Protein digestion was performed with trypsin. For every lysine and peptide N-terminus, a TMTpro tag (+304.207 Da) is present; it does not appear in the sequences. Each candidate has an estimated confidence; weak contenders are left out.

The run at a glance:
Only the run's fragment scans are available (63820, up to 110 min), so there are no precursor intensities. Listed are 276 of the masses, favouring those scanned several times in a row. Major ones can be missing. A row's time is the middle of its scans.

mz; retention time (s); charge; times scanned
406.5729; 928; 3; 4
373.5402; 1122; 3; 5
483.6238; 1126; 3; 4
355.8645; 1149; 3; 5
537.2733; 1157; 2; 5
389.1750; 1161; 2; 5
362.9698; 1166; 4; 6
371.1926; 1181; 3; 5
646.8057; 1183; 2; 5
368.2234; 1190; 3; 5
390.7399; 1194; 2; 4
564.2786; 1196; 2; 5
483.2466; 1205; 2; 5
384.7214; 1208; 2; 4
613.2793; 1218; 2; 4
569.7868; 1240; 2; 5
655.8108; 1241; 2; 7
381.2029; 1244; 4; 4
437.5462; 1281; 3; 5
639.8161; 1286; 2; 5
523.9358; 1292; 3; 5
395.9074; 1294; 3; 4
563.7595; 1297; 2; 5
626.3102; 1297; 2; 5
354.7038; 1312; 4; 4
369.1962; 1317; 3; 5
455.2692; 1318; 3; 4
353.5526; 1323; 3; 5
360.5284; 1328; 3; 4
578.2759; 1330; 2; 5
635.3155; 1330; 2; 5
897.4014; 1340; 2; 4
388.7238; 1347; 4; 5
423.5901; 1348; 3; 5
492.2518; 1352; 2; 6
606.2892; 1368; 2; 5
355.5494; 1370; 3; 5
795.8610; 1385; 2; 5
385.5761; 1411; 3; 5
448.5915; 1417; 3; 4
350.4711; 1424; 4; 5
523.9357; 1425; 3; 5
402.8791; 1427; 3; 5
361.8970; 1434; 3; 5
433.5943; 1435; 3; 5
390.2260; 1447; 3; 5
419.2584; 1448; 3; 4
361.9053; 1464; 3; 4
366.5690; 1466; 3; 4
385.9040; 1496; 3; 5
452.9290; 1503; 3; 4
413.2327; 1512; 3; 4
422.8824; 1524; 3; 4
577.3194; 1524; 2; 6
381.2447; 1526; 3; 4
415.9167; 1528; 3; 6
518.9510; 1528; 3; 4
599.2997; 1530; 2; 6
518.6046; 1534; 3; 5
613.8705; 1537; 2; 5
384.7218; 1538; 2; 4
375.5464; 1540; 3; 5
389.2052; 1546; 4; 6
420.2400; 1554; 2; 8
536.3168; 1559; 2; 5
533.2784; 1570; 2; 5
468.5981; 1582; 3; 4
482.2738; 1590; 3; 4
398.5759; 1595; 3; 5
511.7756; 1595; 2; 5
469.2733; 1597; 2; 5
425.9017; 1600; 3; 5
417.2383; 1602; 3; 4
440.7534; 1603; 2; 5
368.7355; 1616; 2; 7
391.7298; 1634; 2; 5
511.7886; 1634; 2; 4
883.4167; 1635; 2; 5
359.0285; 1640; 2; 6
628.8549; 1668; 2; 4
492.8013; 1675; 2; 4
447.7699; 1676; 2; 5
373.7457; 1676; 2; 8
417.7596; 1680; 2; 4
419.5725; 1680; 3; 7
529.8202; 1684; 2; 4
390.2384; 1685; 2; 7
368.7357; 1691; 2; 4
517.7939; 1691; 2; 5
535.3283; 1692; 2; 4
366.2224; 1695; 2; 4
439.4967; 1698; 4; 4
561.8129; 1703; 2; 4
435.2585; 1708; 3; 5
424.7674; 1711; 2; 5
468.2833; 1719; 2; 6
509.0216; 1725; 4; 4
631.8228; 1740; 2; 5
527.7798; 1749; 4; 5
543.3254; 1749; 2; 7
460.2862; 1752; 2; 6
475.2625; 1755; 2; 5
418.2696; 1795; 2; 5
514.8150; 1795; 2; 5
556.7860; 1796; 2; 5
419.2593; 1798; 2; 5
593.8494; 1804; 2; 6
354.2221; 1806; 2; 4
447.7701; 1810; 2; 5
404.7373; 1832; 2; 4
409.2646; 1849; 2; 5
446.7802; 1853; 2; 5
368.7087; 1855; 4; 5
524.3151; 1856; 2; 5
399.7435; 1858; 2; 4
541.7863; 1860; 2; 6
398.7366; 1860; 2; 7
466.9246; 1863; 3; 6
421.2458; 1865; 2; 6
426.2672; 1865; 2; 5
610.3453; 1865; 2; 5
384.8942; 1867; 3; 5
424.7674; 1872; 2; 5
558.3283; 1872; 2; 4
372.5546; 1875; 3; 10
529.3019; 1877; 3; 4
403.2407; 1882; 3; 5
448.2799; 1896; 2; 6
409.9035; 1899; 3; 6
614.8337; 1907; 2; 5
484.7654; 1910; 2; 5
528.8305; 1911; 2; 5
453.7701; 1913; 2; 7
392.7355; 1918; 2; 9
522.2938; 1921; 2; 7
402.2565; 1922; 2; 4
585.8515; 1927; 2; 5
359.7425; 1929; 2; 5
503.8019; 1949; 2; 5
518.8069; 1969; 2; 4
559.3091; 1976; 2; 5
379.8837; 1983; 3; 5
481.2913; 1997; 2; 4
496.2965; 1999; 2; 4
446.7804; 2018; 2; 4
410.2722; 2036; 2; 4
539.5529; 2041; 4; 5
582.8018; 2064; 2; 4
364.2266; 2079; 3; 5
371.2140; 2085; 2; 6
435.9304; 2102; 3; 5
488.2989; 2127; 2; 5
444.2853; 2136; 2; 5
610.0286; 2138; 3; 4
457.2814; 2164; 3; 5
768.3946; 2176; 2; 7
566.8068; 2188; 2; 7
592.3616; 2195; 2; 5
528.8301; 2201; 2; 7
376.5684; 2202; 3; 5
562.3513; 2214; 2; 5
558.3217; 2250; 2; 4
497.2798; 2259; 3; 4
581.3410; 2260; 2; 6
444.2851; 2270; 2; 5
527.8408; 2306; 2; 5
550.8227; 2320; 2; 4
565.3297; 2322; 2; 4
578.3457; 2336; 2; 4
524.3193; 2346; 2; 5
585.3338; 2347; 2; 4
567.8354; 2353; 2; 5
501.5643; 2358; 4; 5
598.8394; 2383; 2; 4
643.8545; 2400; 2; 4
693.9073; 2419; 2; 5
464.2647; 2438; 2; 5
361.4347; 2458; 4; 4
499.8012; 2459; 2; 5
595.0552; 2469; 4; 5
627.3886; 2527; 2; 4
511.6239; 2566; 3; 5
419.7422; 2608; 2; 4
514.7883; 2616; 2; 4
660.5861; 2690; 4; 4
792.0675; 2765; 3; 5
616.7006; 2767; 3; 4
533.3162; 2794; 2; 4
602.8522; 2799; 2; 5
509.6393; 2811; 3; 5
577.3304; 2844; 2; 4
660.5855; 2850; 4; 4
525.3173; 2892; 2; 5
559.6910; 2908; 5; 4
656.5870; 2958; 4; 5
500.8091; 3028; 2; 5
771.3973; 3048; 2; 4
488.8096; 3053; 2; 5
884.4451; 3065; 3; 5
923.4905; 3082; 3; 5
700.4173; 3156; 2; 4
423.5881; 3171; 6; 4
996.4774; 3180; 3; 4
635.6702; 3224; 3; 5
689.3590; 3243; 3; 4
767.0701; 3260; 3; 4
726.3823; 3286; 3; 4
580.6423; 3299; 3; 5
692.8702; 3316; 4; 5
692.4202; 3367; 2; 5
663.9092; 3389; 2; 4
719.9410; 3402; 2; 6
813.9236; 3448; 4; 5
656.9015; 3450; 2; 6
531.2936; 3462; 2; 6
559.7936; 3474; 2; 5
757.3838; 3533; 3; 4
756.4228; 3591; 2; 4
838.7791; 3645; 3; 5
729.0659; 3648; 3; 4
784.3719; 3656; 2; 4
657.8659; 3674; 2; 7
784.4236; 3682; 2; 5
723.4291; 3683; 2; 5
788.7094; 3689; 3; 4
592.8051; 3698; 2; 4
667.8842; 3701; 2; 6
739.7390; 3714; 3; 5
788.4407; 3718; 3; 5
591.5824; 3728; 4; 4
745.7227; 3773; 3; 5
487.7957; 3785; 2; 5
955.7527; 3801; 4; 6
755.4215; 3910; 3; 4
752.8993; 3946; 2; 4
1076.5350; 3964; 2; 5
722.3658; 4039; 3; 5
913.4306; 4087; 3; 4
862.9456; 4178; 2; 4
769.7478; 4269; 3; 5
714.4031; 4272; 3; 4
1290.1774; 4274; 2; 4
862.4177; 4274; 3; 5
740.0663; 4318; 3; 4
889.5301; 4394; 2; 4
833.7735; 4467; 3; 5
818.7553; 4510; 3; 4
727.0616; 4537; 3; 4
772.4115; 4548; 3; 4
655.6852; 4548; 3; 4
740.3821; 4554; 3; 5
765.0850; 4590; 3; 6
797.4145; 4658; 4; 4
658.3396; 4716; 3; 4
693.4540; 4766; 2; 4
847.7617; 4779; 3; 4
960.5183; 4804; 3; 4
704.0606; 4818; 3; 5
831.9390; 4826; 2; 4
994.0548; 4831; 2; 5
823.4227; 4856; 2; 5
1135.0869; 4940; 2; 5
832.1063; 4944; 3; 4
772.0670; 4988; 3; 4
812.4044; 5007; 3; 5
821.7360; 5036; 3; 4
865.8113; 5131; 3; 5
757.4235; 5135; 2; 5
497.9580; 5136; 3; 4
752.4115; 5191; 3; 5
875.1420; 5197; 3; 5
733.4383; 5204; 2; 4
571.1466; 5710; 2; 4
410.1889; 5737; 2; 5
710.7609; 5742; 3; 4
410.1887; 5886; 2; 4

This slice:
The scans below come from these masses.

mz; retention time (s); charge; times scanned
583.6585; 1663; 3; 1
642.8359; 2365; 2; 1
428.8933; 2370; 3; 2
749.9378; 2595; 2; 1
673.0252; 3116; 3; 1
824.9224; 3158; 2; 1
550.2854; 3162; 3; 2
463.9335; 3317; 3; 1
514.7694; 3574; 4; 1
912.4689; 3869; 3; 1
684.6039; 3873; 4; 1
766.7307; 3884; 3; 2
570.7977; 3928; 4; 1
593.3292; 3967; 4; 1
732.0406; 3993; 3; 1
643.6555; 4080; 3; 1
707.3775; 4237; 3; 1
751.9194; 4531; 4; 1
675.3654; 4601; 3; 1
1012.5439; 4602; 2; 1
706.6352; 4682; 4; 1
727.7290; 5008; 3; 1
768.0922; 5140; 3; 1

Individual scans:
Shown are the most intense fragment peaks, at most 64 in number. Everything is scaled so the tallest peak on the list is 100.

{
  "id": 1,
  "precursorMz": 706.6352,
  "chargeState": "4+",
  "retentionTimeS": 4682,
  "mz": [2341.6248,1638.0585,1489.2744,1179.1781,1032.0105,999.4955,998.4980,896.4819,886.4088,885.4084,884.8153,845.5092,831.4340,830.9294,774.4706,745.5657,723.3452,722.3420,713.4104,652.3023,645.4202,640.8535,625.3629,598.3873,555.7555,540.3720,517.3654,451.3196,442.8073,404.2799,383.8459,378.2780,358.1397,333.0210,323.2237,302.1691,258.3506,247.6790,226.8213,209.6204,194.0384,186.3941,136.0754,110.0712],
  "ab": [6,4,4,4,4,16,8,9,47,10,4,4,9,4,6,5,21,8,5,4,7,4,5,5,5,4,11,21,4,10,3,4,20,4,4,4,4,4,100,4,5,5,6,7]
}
ID: VIQEAM[Oxidation]DAEKEELDFK (99%)
Ion assignments: 404.2799 b1; 451.3196 y1; 517.3654 b2; 598.3873 y2; 645.4202 b3; 713.4104 y3; 774.4706 b4; 845.5092 b5

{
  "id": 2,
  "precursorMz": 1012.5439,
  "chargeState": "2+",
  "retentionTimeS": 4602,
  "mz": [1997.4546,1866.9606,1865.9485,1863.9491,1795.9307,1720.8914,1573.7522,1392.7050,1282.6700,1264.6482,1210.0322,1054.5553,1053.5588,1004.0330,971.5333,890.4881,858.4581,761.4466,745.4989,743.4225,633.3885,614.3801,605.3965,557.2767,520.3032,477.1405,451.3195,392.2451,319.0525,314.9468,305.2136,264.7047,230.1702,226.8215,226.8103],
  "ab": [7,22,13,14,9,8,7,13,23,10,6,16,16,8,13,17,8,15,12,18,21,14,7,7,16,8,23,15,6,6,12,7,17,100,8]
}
ID: SQIQEYLDEYK (99%)
Ion assignments: 305.2136 intact tag; 392.2451 b1; 451.3195 y1; 520.3032 b2; 605.3965 a3; 614.3801 y2; 633.3885 b3; 743.4225 y3; 761.4466 b4; 858.4581 y4; 890.4881 b5; 971.5333 y5; 1004.0330 prec-NH3++; 1053.5588 b6; 1054.5553 b6 isotope; 1264.6482 b8-NH3; 1392.7050 b9-H2O; 1573.7522 b10

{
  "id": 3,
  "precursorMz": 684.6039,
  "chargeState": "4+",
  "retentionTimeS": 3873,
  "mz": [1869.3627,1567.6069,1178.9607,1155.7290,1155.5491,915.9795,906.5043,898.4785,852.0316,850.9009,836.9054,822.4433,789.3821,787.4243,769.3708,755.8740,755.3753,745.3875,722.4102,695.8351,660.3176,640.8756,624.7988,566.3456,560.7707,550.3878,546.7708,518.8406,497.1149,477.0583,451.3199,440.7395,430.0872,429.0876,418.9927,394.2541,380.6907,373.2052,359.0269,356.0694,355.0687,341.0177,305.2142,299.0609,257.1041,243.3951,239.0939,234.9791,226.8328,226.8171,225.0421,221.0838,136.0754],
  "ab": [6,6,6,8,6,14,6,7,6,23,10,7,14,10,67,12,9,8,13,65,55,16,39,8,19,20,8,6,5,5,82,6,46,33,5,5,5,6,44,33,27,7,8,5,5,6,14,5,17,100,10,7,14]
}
ID: YGENSHQQAAFYIEENVK (90%)
Ion assignments: 136.0754 Y immonium; 305.2142 intact tag; 451.3199 y1; 550.3878 y2; 560.7707 b7++; 624.7988 b8++; 660.3176 b9++; 695.8351 b10++; 769.3708 b11++; 850.9009 b12++

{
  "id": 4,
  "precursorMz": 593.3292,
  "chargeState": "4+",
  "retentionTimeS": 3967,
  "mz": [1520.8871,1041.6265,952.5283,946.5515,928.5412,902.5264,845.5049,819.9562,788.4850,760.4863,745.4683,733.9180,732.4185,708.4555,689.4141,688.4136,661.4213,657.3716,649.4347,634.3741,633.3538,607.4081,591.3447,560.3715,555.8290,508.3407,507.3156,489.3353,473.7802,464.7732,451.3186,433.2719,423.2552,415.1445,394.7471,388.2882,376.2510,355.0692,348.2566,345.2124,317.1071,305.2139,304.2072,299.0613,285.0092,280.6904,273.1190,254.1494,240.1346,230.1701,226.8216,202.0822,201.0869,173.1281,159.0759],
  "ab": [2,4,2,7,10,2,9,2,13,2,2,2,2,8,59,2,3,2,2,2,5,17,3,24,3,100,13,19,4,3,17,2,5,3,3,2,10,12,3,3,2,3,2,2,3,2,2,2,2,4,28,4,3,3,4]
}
ID: AIAQ[Deamidated]VGTISANSDETVGK (99%)
Ion assignments: 159.0759 internal GT; 201.0869 internal AQ[Deamidated]; 202.0822 internal NS; 273.1190 internal SAN; 304.2072 y3++; 305.2139 intact tag; 317.1071 internal NSD; 348.2566 a1; 376.2510 b1; 451.3186 y1; 489.3353 b2; 508.3407 y2; 560.3715 b3; 607.4081 y3; 661.4213 a4; 689.4141 b4; 708.4555 y4; 760.4863 a5; 788.4850 b5; 845.5049 b6; 928.5412 b7-H2O; 946.5515 b7; 952.5283 y6; 1041.6265 b8-H2O

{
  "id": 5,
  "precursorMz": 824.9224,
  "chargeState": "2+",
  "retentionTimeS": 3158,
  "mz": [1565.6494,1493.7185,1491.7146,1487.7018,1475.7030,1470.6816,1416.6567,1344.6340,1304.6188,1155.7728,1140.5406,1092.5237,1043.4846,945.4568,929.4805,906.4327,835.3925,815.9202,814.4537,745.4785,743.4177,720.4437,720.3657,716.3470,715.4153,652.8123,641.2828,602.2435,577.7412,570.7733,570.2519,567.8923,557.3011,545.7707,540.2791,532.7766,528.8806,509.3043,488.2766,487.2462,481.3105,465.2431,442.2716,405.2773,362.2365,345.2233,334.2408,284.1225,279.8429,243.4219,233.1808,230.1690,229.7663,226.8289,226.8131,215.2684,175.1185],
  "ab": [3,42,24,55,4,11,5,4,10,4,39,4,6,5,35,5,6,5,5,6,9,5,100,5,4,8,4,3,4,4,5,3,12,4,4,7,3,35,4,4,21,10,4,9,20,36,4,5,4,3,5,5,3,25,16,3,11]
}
ID: GFPHADYPDAVR (99%)
Ion assignments: 175.1185 y1; 284.1225 internal PDA; 334.2408 a1; 345.2233 y3; 362.2365 b1; 465.2431 b6++; 481.3105 a2; 509.3043 b2; 540.2791 y5-NH3; 557.3011 y5; 570.7733 y10++; 652.8123 b9++; 715.4153 a4; 720.3657 y6; 743.4177 b4; 814.4537 b5; 815.9202 prec-H2O++; 835.3925 y7; 906.4327 y8; 929.4805 b6; 1043.4846 y9; 1140.5406 y10; 1304.6188 b9

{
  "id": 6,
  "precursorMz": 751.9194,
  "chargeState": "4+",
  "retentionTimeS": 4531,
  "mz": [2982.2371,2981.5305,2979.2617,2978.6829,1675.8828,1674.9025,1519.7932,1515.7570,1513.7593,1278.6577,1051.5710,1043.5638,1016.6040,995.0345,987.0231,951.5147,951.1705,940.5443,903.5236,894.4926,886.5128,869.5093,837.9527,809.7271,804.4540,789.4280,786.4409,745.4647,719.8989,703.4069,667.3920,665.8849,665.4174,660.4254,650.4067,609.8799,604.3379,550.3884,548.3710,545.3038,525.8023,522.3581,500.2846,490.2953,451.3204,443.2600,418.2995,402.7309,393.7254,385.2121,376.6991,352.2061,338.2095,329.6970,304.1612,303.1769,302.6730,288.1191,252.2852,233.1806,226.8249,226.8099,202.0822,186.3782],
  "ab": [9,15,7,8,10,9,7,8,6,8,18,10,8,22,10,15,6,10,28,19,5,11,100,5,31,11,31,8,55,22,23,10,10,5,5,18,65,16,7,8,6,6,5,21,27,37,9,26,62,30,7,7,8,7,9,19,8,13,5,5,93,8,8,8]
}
ID: GQNVTVISNLPEDDIKQLEQR (99%)
Ion assignments: 202.0822 internal SN; 303.1769 y2; 490.2953 b2; 545.3038 y4; 604.3379 b3; 609.8799 y7++; 667.3920 y8++; 703.4069 b4; 786.4409 b5-H2O; 789.4280 y10++; 804.4540 b5; 837.9527 y11++; 894.4926 y12++; 903.5236 b6; 951.5147 y13++; 995.0345 y14++; 1016.6040 b7; 1051.5710 y15++; 1674.9025 y11

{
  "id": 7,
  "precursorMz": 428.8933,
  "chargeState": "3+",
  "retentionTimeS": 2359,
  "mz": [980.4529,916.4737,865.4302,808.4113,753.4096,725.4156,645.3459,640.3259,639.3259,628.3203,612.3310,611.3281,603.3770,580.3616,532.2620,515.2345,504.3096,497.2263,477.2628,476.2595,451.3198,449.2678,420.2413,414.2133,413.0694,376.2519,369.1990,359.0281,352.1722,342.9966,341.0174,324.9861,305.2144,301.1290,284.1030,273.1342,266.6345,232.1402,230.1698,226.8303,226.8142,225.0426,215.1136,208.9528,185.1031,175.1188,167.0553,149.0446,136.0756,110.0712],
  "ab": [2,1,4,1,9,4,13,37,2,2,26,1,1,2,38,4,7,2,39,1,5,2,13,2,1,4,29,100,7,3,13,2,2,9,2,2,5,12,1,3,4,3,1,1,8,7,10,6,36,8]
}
ID: N[Deamidated]GYLYHGR (99%)
Ion assignments: 110.0712 H immonium; 136.0756 Y immonium; 175.1188 y1; 185.1031 y3++; 215.1136 y2-NH3; 232.1402 y2; 266.6345 y4++; 273.1342 internal YH-CO; 301.1290 internal YH; 305.2144 intact tag; 352.1722 y3-NH3; 369.1990 y3; 414.2133 internal LYH; 420.2413 b1; 449.2678 a2; 477.2628 b2; 515.2345 y4-NH3; 532.2620 y4; 612.3310 a3; 628.3203 y5-NH3; 640.3259 b3; 645.3459 y5; 725.4156 a4; 753.4096 b4; 808.4113 y6; 865.4302 y7; 916.4737 b5

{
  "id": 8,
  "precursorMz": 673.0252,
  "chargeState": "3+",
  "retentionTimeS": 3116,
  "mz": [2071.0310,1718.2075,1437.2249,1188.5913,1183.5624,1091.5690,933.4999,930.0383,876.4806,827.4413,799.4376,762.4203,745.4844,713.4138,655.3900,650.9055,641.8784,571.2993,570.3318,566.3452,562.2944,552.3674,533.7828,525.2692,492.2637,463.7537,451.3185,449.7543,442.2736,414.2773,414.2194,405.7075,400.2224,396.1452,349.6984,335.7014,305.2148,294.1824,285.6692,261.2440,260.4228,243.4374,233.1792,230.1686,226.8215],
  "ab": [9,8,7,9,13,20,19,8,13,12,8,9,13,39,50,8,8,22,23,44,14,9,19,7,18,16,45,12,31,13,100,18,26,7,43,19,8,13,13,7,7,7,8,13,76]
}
ID: HQQEVGTGYFDK (99%)
Ion assignments: 285.6692 b2++; 305.2148 intact tag; 349.6984 b3++; 405.7075 b4-NH3++; 414.2194 b4++; 414.2773 a1; 442.2736 b1; 451.3185 y1; 463.7537 b5++; 492.2637 b6++; 533.7828 b7-H2O++; 562.2944 b8-H2O++; 566.3452 y2; 570.3318 b2; 571.2993 b8++; 713.4138 y3; 876.4806 y4; 933.4999 y5; 1091.5690 y7

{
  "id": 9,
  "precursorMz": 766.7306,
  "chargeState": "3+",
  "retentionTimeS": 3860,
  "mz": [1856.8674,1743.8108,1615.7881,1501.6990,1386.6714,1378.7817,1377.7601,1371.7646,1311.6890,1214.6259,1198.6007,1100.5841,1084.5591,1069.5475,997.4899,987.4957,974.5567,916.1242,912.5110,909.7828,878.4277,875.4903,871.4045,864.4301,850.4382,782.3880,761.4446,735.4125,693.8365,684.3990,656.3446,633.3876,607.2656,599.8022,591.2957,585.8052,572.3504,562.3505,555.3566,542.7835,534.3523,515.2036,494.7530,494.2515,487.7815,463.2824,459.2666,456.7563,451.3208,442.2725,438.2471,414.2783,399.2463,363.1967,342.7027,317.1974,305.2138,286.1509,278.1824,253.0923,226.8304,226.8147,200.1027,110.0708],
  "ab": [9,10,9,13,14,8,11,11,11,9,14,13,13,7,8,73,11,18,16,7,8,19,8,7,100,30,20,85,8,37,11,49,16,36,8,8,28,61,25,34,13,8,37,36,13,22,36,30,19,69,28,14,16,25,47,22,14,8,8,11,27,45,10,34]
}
ID: HIEIN[Deamidated]GDNLHDYLGVQR (99%)
Ion assignments: 110.0708 H immonium; 253.0923 internal HD; 278.1824 b2++; 286.1509 y2-NH3; 305.2138 intact tag; 342.7027 b3++; 399.2463 b4++; 414.2783 a1; 442.2725 b1; 456.7563 b5++; 459.2666 y4; 494.2515 y8++; 494.7530 y8++ isotope; 542.7835 b7++; 555.3566 b2; 572.3504 y5; 591.2957 b8-NH3++; 599.8022 b8++; 656.3446 b9++; 684.3990 b3; 693.8365 y12++; 735.4125 y6; 782.3880 b11++; 850.4382 y7; 912.5110 b5; 987.4957 y8; 1084.5591 b7; 1100.5841 y9; 1198.6007 b8; 1214.6259 y10; 1311.6890 b9; 1386.6714 y12; 1501.6990 y13; 1743.8108 y15

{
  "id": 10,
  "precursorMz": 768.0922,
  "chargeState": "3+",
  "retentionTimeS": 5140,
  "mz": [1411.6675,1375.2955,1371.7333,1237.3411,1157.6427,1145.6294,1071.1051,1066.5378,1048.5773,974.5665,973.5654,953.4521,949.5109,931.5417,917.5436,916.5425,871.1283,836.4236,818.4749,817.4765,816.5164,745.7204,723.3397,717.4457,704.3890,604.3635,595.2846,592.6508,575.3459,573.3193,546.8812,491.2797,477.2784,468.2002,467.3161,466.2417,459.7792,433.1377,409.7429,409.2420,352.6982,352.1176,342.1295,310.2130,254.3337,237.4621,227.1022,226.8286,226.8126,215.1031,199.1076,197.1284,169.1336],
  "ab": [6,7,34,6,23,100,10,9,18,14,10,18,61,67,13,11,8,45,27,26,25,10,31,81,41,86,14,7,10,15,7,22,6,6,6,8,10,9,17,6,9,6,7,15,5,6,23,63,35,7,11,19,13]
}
ID: GELLVDPEPVLLQEYQR (99%)
Ion assignments: 169.1336 internal PV-CO; 197.1284 internal PV; 199.1076 internal PE-CO; 215.1031 internal VD; 227.1022 internal PE; 310.2130 internal PVL; 342.1295 internal DPE; 466.2417 y3; 491.2797 b2; 573.3193 y9++; 595.2846 y4; 604.3635 b3; 717.4457 b4; 723.3397 y5; 816.5164 b5; 836.4236 y6; 931.5417 b6; 949.5109 y7; 1048.5773 y8; 1145.6294 y9; 1157.6427 b8; 1371.7333 y11

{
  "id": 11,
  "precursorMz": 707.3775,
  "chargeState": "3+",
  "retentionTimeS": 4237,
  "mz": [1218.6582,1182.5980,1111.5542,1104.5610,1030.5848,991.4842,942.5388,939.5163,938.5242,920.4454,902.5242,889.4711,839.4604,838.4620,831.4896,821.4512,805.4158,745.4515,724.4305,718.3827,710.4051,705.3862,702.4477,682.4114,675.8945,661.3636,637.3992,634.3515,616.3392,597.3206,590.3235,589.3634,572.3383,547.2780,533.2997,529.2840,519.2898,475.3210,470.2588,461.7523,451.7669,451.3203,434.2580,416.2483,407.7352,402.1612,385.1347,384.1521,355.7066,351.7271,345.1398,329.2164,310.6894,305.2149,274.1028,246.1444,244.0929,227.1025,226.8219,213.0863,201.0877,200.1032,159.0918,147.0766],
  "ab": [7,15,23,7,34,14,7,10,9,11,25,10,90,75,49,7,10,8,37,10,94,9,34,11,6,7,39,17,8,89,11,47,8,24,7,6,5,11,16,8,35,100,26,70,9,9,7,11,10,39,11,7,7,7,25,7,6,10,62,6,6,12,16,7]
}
ID: EYLQTGDAVDSWK (99%)
Ion assignments: 159.0918 W immonium; 244.0929 internal GDA; 274.1028 internal TGD; 305.2149 intact tag; 310.6894 y2-NH3++; 345.1398 internal TGDA; 402.1612 internal QTGD; 434.2580 b1; 451.3203 y1; 597.3206 b2; 637.3992 y2; 682.4114 a3; 710.4051 b3; 724.4305 y3; 821.4512 y4-H2O; 838.4620 b4; 839.4604 y4; 938.5242 y5; 939.5163 b5; 1111.5542 b7; 1182.5980 b8

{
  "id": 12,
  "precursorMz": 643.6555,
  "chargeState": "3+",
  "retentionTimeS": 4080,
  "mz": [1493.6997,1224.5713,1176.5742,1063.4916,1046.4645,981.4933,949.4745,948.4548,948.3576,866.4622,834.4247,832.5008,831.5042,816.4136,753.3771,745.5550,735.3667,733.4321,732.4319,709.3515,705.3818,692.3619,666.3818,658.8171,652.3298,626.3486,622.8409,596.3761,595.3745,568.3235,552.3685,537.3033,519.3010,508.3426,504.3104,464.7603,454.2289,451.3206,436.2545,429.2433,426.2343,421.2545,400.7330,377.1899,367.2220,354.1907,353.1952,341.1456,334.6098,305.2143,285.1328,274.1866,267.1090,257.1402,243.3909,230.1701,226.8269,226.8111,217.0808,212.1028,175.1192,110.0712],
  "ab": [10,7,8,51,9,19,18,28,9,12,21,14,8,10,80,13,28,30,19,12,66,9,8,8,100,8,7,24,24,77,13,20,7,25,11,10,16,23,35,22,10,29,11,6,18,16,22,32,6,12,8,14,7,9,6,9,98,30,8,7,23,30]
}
ID: MTDTIDNEHFFVR (99%)
Ion assignments: 110.0712 H immonium; 175.1192 y1; 217.0808 internal TD; 257.1402 internal HF-CO; 267.1090 internal EH; 274.1866 y2; 285.1328 internal HF; 305.2143 intact tag; 353.1952 y5++; 421.2545 y3; 436.2545 b1; 537.3033 b2; 568.3235 y4; 652.3298 b3; 705.3818 y5; 735.3667 b4-H2O; 753.3771 b4; 816.4136 y6-H2O; 834.4247 y6; 866.4622 b5; 981.4933 b6; 1046.4645 y8-NH3; 1063.4916 y8; 1176.5742 y9; 1224.5713 b8; 1493.6997 y12

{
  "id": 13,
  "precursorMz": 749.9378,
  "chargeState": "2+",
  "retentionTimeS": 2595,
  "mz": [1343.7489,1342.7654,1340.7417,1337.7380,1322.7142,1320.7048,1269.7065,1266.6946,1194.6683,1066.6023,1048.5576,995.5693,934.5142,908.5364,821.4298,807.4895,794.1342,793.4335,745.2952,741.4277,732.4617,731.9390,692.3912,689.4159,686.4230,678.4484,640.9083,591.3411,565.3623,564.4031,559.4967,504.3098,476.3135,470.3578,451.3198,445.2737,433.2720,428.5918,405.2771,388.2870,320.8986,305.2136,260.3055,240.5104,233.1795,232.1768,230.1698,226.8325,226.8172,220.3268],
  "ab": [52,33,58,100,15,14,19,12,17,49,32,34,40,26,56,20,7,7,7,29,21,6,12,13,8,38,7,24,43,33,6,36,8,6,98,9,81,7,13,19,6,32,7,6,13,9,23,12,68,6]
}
ID: QASTELNK (99%)
Ion assignments: 305.2136 intact tag; 405.2771 a1; 433.2720 b1; 451.3198 y1; 476.3135 a2; 504.3098 b2; 565.3623 y2; 591.3411 b3; 678.4484 y3; 692.3912 b4; 741.4277 prec-NH3++; 793.4335 a5; 807.4895 y4; 821.4298 b5; 908.5364 y5; 934.5142 b6; 995.5693 y6; 1048.5576 b7; 1066.6023 y7

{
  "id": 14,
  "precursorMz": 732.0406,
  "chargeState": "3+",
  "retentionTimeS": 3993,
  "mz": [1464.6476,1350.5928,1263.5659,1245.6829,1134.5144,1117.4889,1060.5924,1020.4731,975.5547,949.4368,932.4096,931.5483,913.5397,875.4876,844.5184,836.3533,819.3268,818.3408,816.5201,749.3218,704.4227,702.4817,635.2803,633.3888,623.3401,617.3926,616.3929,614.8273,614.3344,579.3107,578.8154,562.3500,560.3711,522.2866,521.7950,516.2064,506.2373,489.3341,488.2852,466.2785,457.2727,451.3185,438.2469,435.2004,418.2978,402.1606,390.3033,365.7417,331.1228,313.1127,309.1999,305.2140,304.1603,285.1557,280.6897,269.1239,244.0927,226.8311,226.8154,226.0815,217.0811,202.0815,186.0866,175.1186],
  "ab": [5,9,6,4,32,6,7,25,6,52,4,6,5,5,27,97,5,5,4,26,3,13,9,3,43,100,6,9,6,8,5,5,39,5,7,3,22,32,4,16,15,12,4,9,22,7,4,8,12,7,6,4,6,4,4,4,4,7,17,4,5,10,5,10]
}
ID: LAAGLNSENALSNEAMER (99%)
Ion assignments: 175.1186 y1; 186.0866 internal NA; 202.0815 internal NS; 217.0811 internal SE; 226.0815 internal EN-H2O; 244.0927 internal EN; 285.1557 internal GLN; 304.1603 y2; 305.2140 intact tag; 313.1127 internal NSE-H2O; 331.1228 internal NSE; 390.3033 a1; 402.1606 internal SENA; 418.2978 b1; 435.2004 y3; 489.3341 b2; 506.2373 y4; 560.3711 b3; 617.3926 b4; 635.2803 y5; 749.3218 y6; 816.5201 a6; 818.3408 y7-H2O; 819.3268 y7-NH3; 836.3533 y7; 844.5184 b6; 913.5397 b7-H2O; 931.5483 b7; 932.4096 y8-NH3; 949.4368 y8; 1020.4731 y9; 1060.5924 b8; 1117.4889 y10-NH3; 1134.5144 y10; 1245.6829 b10; 1263.5659 y11; 1350.5928 y12

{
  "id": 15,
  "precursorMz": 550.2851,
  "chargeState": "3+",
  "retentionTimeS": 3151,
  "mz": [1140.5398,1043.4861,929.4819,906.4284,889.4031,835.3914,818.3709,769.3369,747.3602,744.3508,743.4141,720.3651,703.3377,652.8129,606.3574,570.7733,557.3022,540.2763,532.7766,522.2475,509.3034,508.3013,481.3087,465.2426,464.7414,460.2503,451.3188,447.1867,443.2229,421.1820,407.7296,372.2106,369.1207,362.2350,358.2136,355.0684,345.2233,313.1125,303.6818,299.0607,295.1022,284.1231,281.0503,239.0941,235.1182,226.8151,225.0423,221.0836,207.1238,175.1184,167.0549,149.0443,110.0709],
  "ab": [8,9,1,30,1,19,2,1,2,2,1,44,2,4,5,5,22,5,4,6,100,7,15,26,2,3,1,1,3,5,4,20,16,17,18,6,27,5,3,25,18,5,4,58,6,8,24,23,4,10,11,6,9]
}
The same neutral mass as scan 5, in a different charge state and at about the same time. Recurring here: scan 5's y3, y5, y6, y7, y8, y9, y10 and y10++.
ID: GFPHADYPDAVR (99%)
Ion assignments: 110.0709 H immonium; 175.1184 y1; 207.1238 internal PH-CO; 235.1182 internal PH; 284.1231 internal PDA; 345.2233 y3; 362.2350 b1; 372.2106 b4++; 407.7296 b5++; 421.1820 internal PHAD; 443.2229 y4-NH3; 447.1867 internal ADYP; 460.2503 y4; 465.2426 b6++; 481.3087 a2; 509.3034 b2; 522.2475 y9++; 540.2763 y5-NH3; 557.3022 y5; 570.7733 y10++; 606.3574 b3; 652.8129 b9++; 703.3377 y6-NH3; 720.3651 y6; 743.4141 b4; 818.3709 y7-NH3; 835.3914 y7; 889.4031 y8-NH3; 906.4284 y8; 929.4819 b6; 1043.4861 y9; 1140.5398 y10

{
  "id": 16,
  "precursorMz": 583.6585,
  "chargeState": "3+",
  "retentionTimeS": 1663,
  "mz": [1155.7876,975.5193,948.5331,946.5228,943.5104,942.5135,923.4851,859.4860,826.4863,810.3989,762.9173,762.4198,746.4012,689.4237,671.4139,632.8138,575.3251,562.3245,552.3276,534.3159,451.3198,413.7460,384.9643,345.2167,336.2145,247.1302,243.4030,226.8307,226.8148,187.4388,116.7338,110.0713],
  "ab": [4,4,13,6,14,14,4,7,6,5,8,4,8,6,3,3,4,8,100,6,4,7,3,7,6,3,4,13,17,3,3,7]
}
ID: QTM[Oxidation]EIHHTK (99%)
Ion assignments: 110.0713 H immonium; 336.2145 y3-H2O++; 345.2167 y3++; 413.7460 y4++; 451.3198 y1; 534.3159 b2; 562.3245 prec-CH4SO+++; 671.4139 y3-H2O; 689.4237 y3; 746.4012 b4-CH4SO; 810.3989 b4; 826.4863 y4; 859.4860 b5-CH4SO; 923.4851 b5

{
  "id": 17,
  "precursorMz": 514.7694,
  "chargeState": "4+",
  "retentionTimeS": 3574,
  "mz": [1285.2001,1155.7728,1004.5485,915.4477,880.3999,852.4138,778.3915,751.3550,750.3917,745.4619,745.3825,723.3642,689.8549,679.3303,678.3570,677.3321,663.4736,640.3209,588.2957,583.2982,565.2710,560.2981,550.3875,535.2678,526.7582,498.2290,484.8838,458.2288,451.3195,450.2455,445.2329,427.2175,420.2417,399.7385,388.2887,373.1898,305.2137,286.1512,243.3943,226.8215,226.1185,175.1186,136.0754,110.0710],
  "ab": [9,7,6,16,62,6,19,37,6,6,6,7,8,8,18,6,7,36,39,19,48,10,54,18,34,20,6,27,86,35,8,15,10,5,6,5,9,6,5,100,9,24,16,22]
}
ID: DDSGVHHLNVLDFQR (99%)
Ion assignments: 110.0710 H immonium; 175.1186 y1; 286.1512 y2-NH3; 305.2137 intact tag; 420.2417 b1; 427.2175 b9+++; 450.2455 y3; 458.2288 b6++; 526.7582 b7++; 535.2678 b2; 565.2710 y4; 583.2982 b8++; 640.3209 b9++; 678.3570 y5; 689.8549 b10++; 750.3917 a5; 778.3915 b5; 915.4477 b6; 1004.5485 y8

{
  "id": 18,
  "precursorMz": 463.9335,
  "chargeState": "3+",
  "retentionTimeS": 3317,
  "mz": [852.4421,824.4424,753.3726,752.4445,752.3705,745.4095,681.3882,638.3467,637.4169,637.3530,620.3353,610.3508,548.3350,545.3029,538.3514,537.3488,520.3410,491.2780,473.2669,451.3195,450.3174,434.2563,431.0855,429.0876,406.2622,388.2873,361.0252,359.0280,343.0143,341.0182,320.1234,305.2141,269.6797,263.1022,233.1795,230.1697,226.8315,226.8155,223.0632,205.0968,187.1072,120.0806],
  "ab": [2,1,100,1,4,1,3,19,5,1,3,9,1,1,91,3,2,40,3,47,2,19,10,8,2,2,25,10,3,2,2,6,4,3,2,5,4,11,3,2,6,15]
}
ID: EGFDVSK (99%)
Ion assignments: 120.0806 F immonium; 187.1072 internal VS; 205.0968 internal GF; 263.1022 internal FD; 269.6797 y2++; 305.2141 intact tag; 320.1234 internal GFD; 406.2622 a1; 434.2563 b1; 451.3195 y1; 473.2669 b2-H2O; 491.2780 b2; 520.3410 y2-H2O; 538.3514 y2; 610.3508 a3; 620.3353 b3-H2O; 637.4169 y3; 638.3467 b3; 752.4445 y4; 753.3726 b4; 824.4424 a5; 852.4421 b5

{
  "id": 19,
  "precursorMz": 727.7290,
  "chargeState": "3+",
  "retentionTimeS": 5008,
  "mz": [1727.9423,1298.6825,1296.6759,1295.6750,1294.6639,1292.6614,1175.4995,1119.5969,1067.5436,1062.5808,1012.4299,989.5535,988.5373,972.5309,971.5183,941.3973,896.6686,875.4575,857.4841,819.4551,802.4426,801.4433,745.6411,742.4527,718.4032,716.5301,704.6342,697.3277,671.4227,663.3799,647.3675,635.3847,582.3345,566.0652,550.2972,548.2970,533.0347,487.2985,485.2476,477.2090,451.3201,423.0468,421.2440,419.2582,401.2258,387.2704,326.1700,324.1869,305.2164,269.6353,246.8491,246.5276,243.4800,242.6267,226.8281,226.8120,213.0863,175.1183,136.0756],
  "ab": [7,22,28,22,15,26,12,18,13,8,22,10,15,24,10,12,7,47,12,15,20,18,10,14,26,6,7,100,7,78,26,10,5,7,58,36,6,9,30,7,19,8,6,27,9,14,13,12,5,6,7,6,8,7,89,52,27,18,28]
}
ID: DQVATLEFNDAALQALR selected as M+2 (99%)
Ion assignments: 175.1183 y1; 305.2164 intact tag; 487.2985 y4; 548.2970 b2; 647.3675 b3; 671.4227 y6; 718.4032 b4; 742.4527 y7; 801.4433 b5-H2O; 802.4426 b5-H2O isotope; 819.4551 b5; 857.4841 y8; 971.5183 y9

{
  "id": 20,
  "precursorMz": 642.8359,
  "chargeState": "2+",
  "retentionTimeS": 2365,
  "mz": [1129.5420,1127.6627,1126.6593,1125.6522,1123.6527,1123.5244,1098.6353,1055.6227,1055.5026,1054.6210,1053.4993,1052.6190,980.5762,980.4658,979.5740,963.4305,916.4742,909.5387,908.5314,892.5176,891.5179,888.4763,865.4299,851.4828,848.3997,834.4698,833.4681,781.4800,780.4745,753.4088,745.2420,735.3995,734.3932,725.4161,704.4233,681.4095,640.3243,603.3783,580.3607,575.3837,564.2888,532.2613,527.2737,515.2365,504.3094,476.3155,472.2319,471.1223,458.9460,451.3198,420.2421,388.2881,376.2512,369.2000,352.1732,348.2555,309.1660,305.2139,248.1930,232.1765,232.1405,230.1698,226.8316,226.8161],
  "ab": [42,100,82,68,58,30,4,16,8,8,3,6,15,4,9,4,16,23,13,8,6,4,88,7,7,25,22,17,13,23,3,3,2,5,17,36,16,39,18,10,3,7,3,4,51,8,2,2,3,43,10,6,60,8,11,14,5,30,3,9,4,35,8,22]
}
The same neutral mass as scan 7, in a different charge state and at about the same time. Shared peaks include scan 7's b1, b3, b4, b5, y2, y3, y4 and y7.
ID: N[Deamidated]GYLYHGR (99%)
Ion assignments: 232.1405 y2; 305.2139 intact tag; 352.1732 y3-NH3; 369.2000 y3; 420.2421 b1; 515.2365 y4-NH3; 527.2737 b6++; 532.2613 y4; 640.3243 b3; 725.4161 a4; 735.3995 b4-H2O; 753.4088 b4; 848.3997 y7-NH3; 865.4299 y7; 888.4763 a5; 916.4742 b5

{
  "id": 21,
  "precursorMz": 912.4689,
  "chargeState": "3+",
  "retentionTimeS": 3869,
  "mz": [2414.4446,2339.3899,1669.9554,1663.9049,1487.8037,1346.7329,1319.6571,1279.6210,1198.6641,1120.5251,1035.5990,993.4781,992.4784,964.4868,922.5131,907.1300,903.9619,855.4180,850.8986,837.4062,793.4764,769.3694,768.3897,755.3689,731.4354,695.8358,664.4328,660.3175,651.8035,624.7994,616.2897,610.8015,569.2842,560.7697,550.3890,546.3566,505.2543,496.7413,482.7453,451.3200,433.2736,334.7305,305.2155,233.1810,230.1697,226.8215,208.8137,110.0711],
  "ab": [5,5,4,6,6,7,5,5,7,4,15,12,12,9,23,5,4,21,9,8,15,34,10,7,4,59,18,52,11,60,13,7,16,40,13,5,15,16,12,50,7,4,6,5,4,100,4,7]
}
Same neutral mass as scan 3, at another charge and at about the same time. The peaks in common include that scan's b7++, b8++, b9++, b10++, b11++, b12++, y1 and y2.
ID: YGENSHQQAAFYIEENVK (99%)
Ion assignments: 110.0711 H immonium; 305.2155 intact tag; 451.3200 y1; 496.7413 b6++; 550.3890 y2; 560.7697 b7++; 616.2897 b8-NH3++; 624.7994 b8++; 651.8035 b9-NH3++; 660.3175 b9++; 664.4328 y3; 695.8358 b10++; 768.3897 b4; 769.3694 b11++; 793.4764 y4; 837.4062 b5-H2O; 850.8986 b12++; 855.4180 b5; 922.5131 y5; 992.4784 b6; 993.4781 b6 isotope; 1035.5990 y6; 1120.5251 b7; 1198.6641 y7; 1487.8037 y10

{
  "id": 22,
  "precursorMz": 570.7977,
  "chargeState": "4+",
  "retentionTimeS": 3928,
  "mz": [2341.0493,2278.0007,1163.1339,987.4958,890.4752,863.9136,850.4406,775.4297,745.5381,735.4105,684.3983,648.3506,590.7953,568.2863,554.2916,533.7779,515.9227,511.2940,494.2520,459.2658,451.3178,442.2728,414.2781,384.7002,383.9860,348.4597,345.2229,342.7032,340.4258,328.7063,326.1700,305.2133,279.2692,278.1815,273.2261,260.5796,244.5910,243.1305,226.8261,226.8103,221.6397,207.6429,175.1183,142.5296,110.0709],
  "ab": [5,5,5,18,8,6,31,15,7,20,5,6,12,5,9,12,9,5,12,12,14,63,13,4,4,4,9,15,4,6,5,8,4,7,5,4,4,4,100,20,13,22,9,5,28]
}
Compared with scan 9, the neutral mass is about 18.01 Da lighter. Shared peaks include scan 9's b2++, b3, b3++, y4, y6, y7, y8 and y8++. Shifted by that mass, divided by the ion's charge: scan 9's b7++ to 533.7779, b8++ to 590.7953.
ID: HIEIN[Ammonia-loss]GDNLHDYLGVQR (65%); else HIEINGDN[Ammonia-loss]LHDYLGVQR (5%)
The peaks do not settle the modification site.
Ion assignments for the leading candidate: 110.0709 H immonium; 175.1183 y1; 221.6397 b1++; 278.1815 b2++; 305.2133 intact tag; 342.7032 b3++; 414.2781 a1; 442.2728 b1; 459.2658 y4; 494.2520 y8++; 515.9227 b11+++; 533.7779 b7++; 590.7953 b8++; 684.3983 b3; 735.4105 y6; 850.4406 y7; 987.4958 y8

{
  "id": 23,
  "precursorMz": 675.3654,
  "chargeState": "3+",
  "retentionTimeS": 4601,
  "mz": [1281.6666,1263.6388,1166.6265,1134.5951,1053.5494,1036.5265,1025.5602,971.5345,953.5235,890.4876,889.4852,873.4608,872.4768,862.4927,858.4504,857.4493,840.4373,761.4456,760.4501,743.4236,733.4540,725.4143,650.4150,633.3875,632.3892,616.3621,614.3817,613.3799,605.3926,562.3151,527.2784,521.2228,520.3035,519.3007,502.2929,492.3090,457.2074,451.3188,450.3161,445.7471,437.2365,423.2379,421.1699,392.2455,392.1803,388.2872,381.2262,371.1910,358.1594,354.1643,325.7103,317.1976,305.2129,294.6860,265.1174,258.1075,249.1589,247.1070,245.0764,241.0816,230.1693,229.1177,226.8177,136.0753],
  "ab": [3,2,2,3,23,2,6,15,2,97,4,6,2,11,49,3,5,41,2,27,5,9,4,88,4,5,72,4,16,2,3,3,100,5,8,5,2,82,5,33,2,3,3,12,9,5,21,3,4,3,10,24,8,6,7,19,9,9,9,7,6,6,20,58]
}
Same neutral mass as scan 2, at another charge and at about the same time. Shared peaks include that scan's b4, b5, b6, y1, y2, y3, y4 and y5.
ID: SQIQEYLDEYK (99%)
Ion assignments: 136.0753 Y immonium; 229.1177 internal LD; 245.0764 internal DE; 258.1075 internal QE; 305.2129 intact tag; 358.1594 internal LDE; 371.1910 internal IQE; 392.1803 internal YLD; 392.2455 b1; 421.1699 internal QEY; 451.3188 y1; 492.3090 a2; 502.2929 b2-H2O; 520.3035 b2; 521.2228 internal EYLD; 605.3926 a3; 614.3817 y2; 616.3621 b3-NH3; 633.3875 b3; 725.4143 y3-H2O; 733.4540 a4; 743.4236 y3; 761.4456 b4; 840.4373 y4-H2O; 858.4504 y4; 862.4927 a5; 872.4768 b5-H2O; 873.4608 b5-NH3; 890.4876 b5; 953.5235 y5-H2O; 971.5345 y5; 1025.5602 a6; 1036.5265 b6-NH3; 1053.5494 b6; 1134.5951 y6; 1166.6265 b7; 1263.6388 y7; 1281.6666 b8

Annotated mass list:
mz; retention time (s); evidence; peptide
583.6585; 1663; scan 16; QTM[Oxidation]EIHHTK
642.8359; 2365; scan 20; N[Deamidated]GYLYHGR
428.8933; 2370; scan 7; N[Deamidated]GYLYHGR
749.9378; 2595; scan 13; QASTELNK
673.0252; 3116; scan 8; HQQEVGTGYFDK
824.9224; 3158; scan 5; GFPHADYPDAVR
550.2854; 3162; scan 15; GFPHADYPDAVR
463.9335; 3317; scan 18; EGFDVSK
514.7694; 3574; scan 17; DDSGVHHLNVLDFQR
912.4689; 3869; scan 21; YGENSHQQAAFYIEENVK
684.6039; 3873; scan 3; YGENSHQQAAFYIEENVK
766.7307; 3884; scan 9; HIEIN[Deamidated]GDNLHDYLGVQR
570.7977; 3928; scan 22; HIEIN[Ammonia-loss]GDNLHDYLGVQR (uncertain)
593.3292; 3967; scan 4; AIAQ[Deamidated]VGTISANSDETVGK
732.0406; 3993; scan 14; LAAGLNSENALSNEAMER
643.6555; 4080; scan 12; MTDTIDNEHFFVR
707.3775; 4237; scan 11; EYLQTGDAVDSWK
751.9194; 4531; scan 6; GQNVTVISNLPEDDIKQLEQR
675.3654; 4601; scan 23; SQIQEYLDEYK
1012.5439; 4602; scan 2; SQIQEYLDEYK
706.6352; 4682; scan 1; VIQEAM[Oxidation]DAEKEELDFK
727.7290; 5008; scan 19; DQVATLEFNDAALQALR selected as M+2
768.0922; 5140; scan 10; GELLVDPEPVLLQEYQR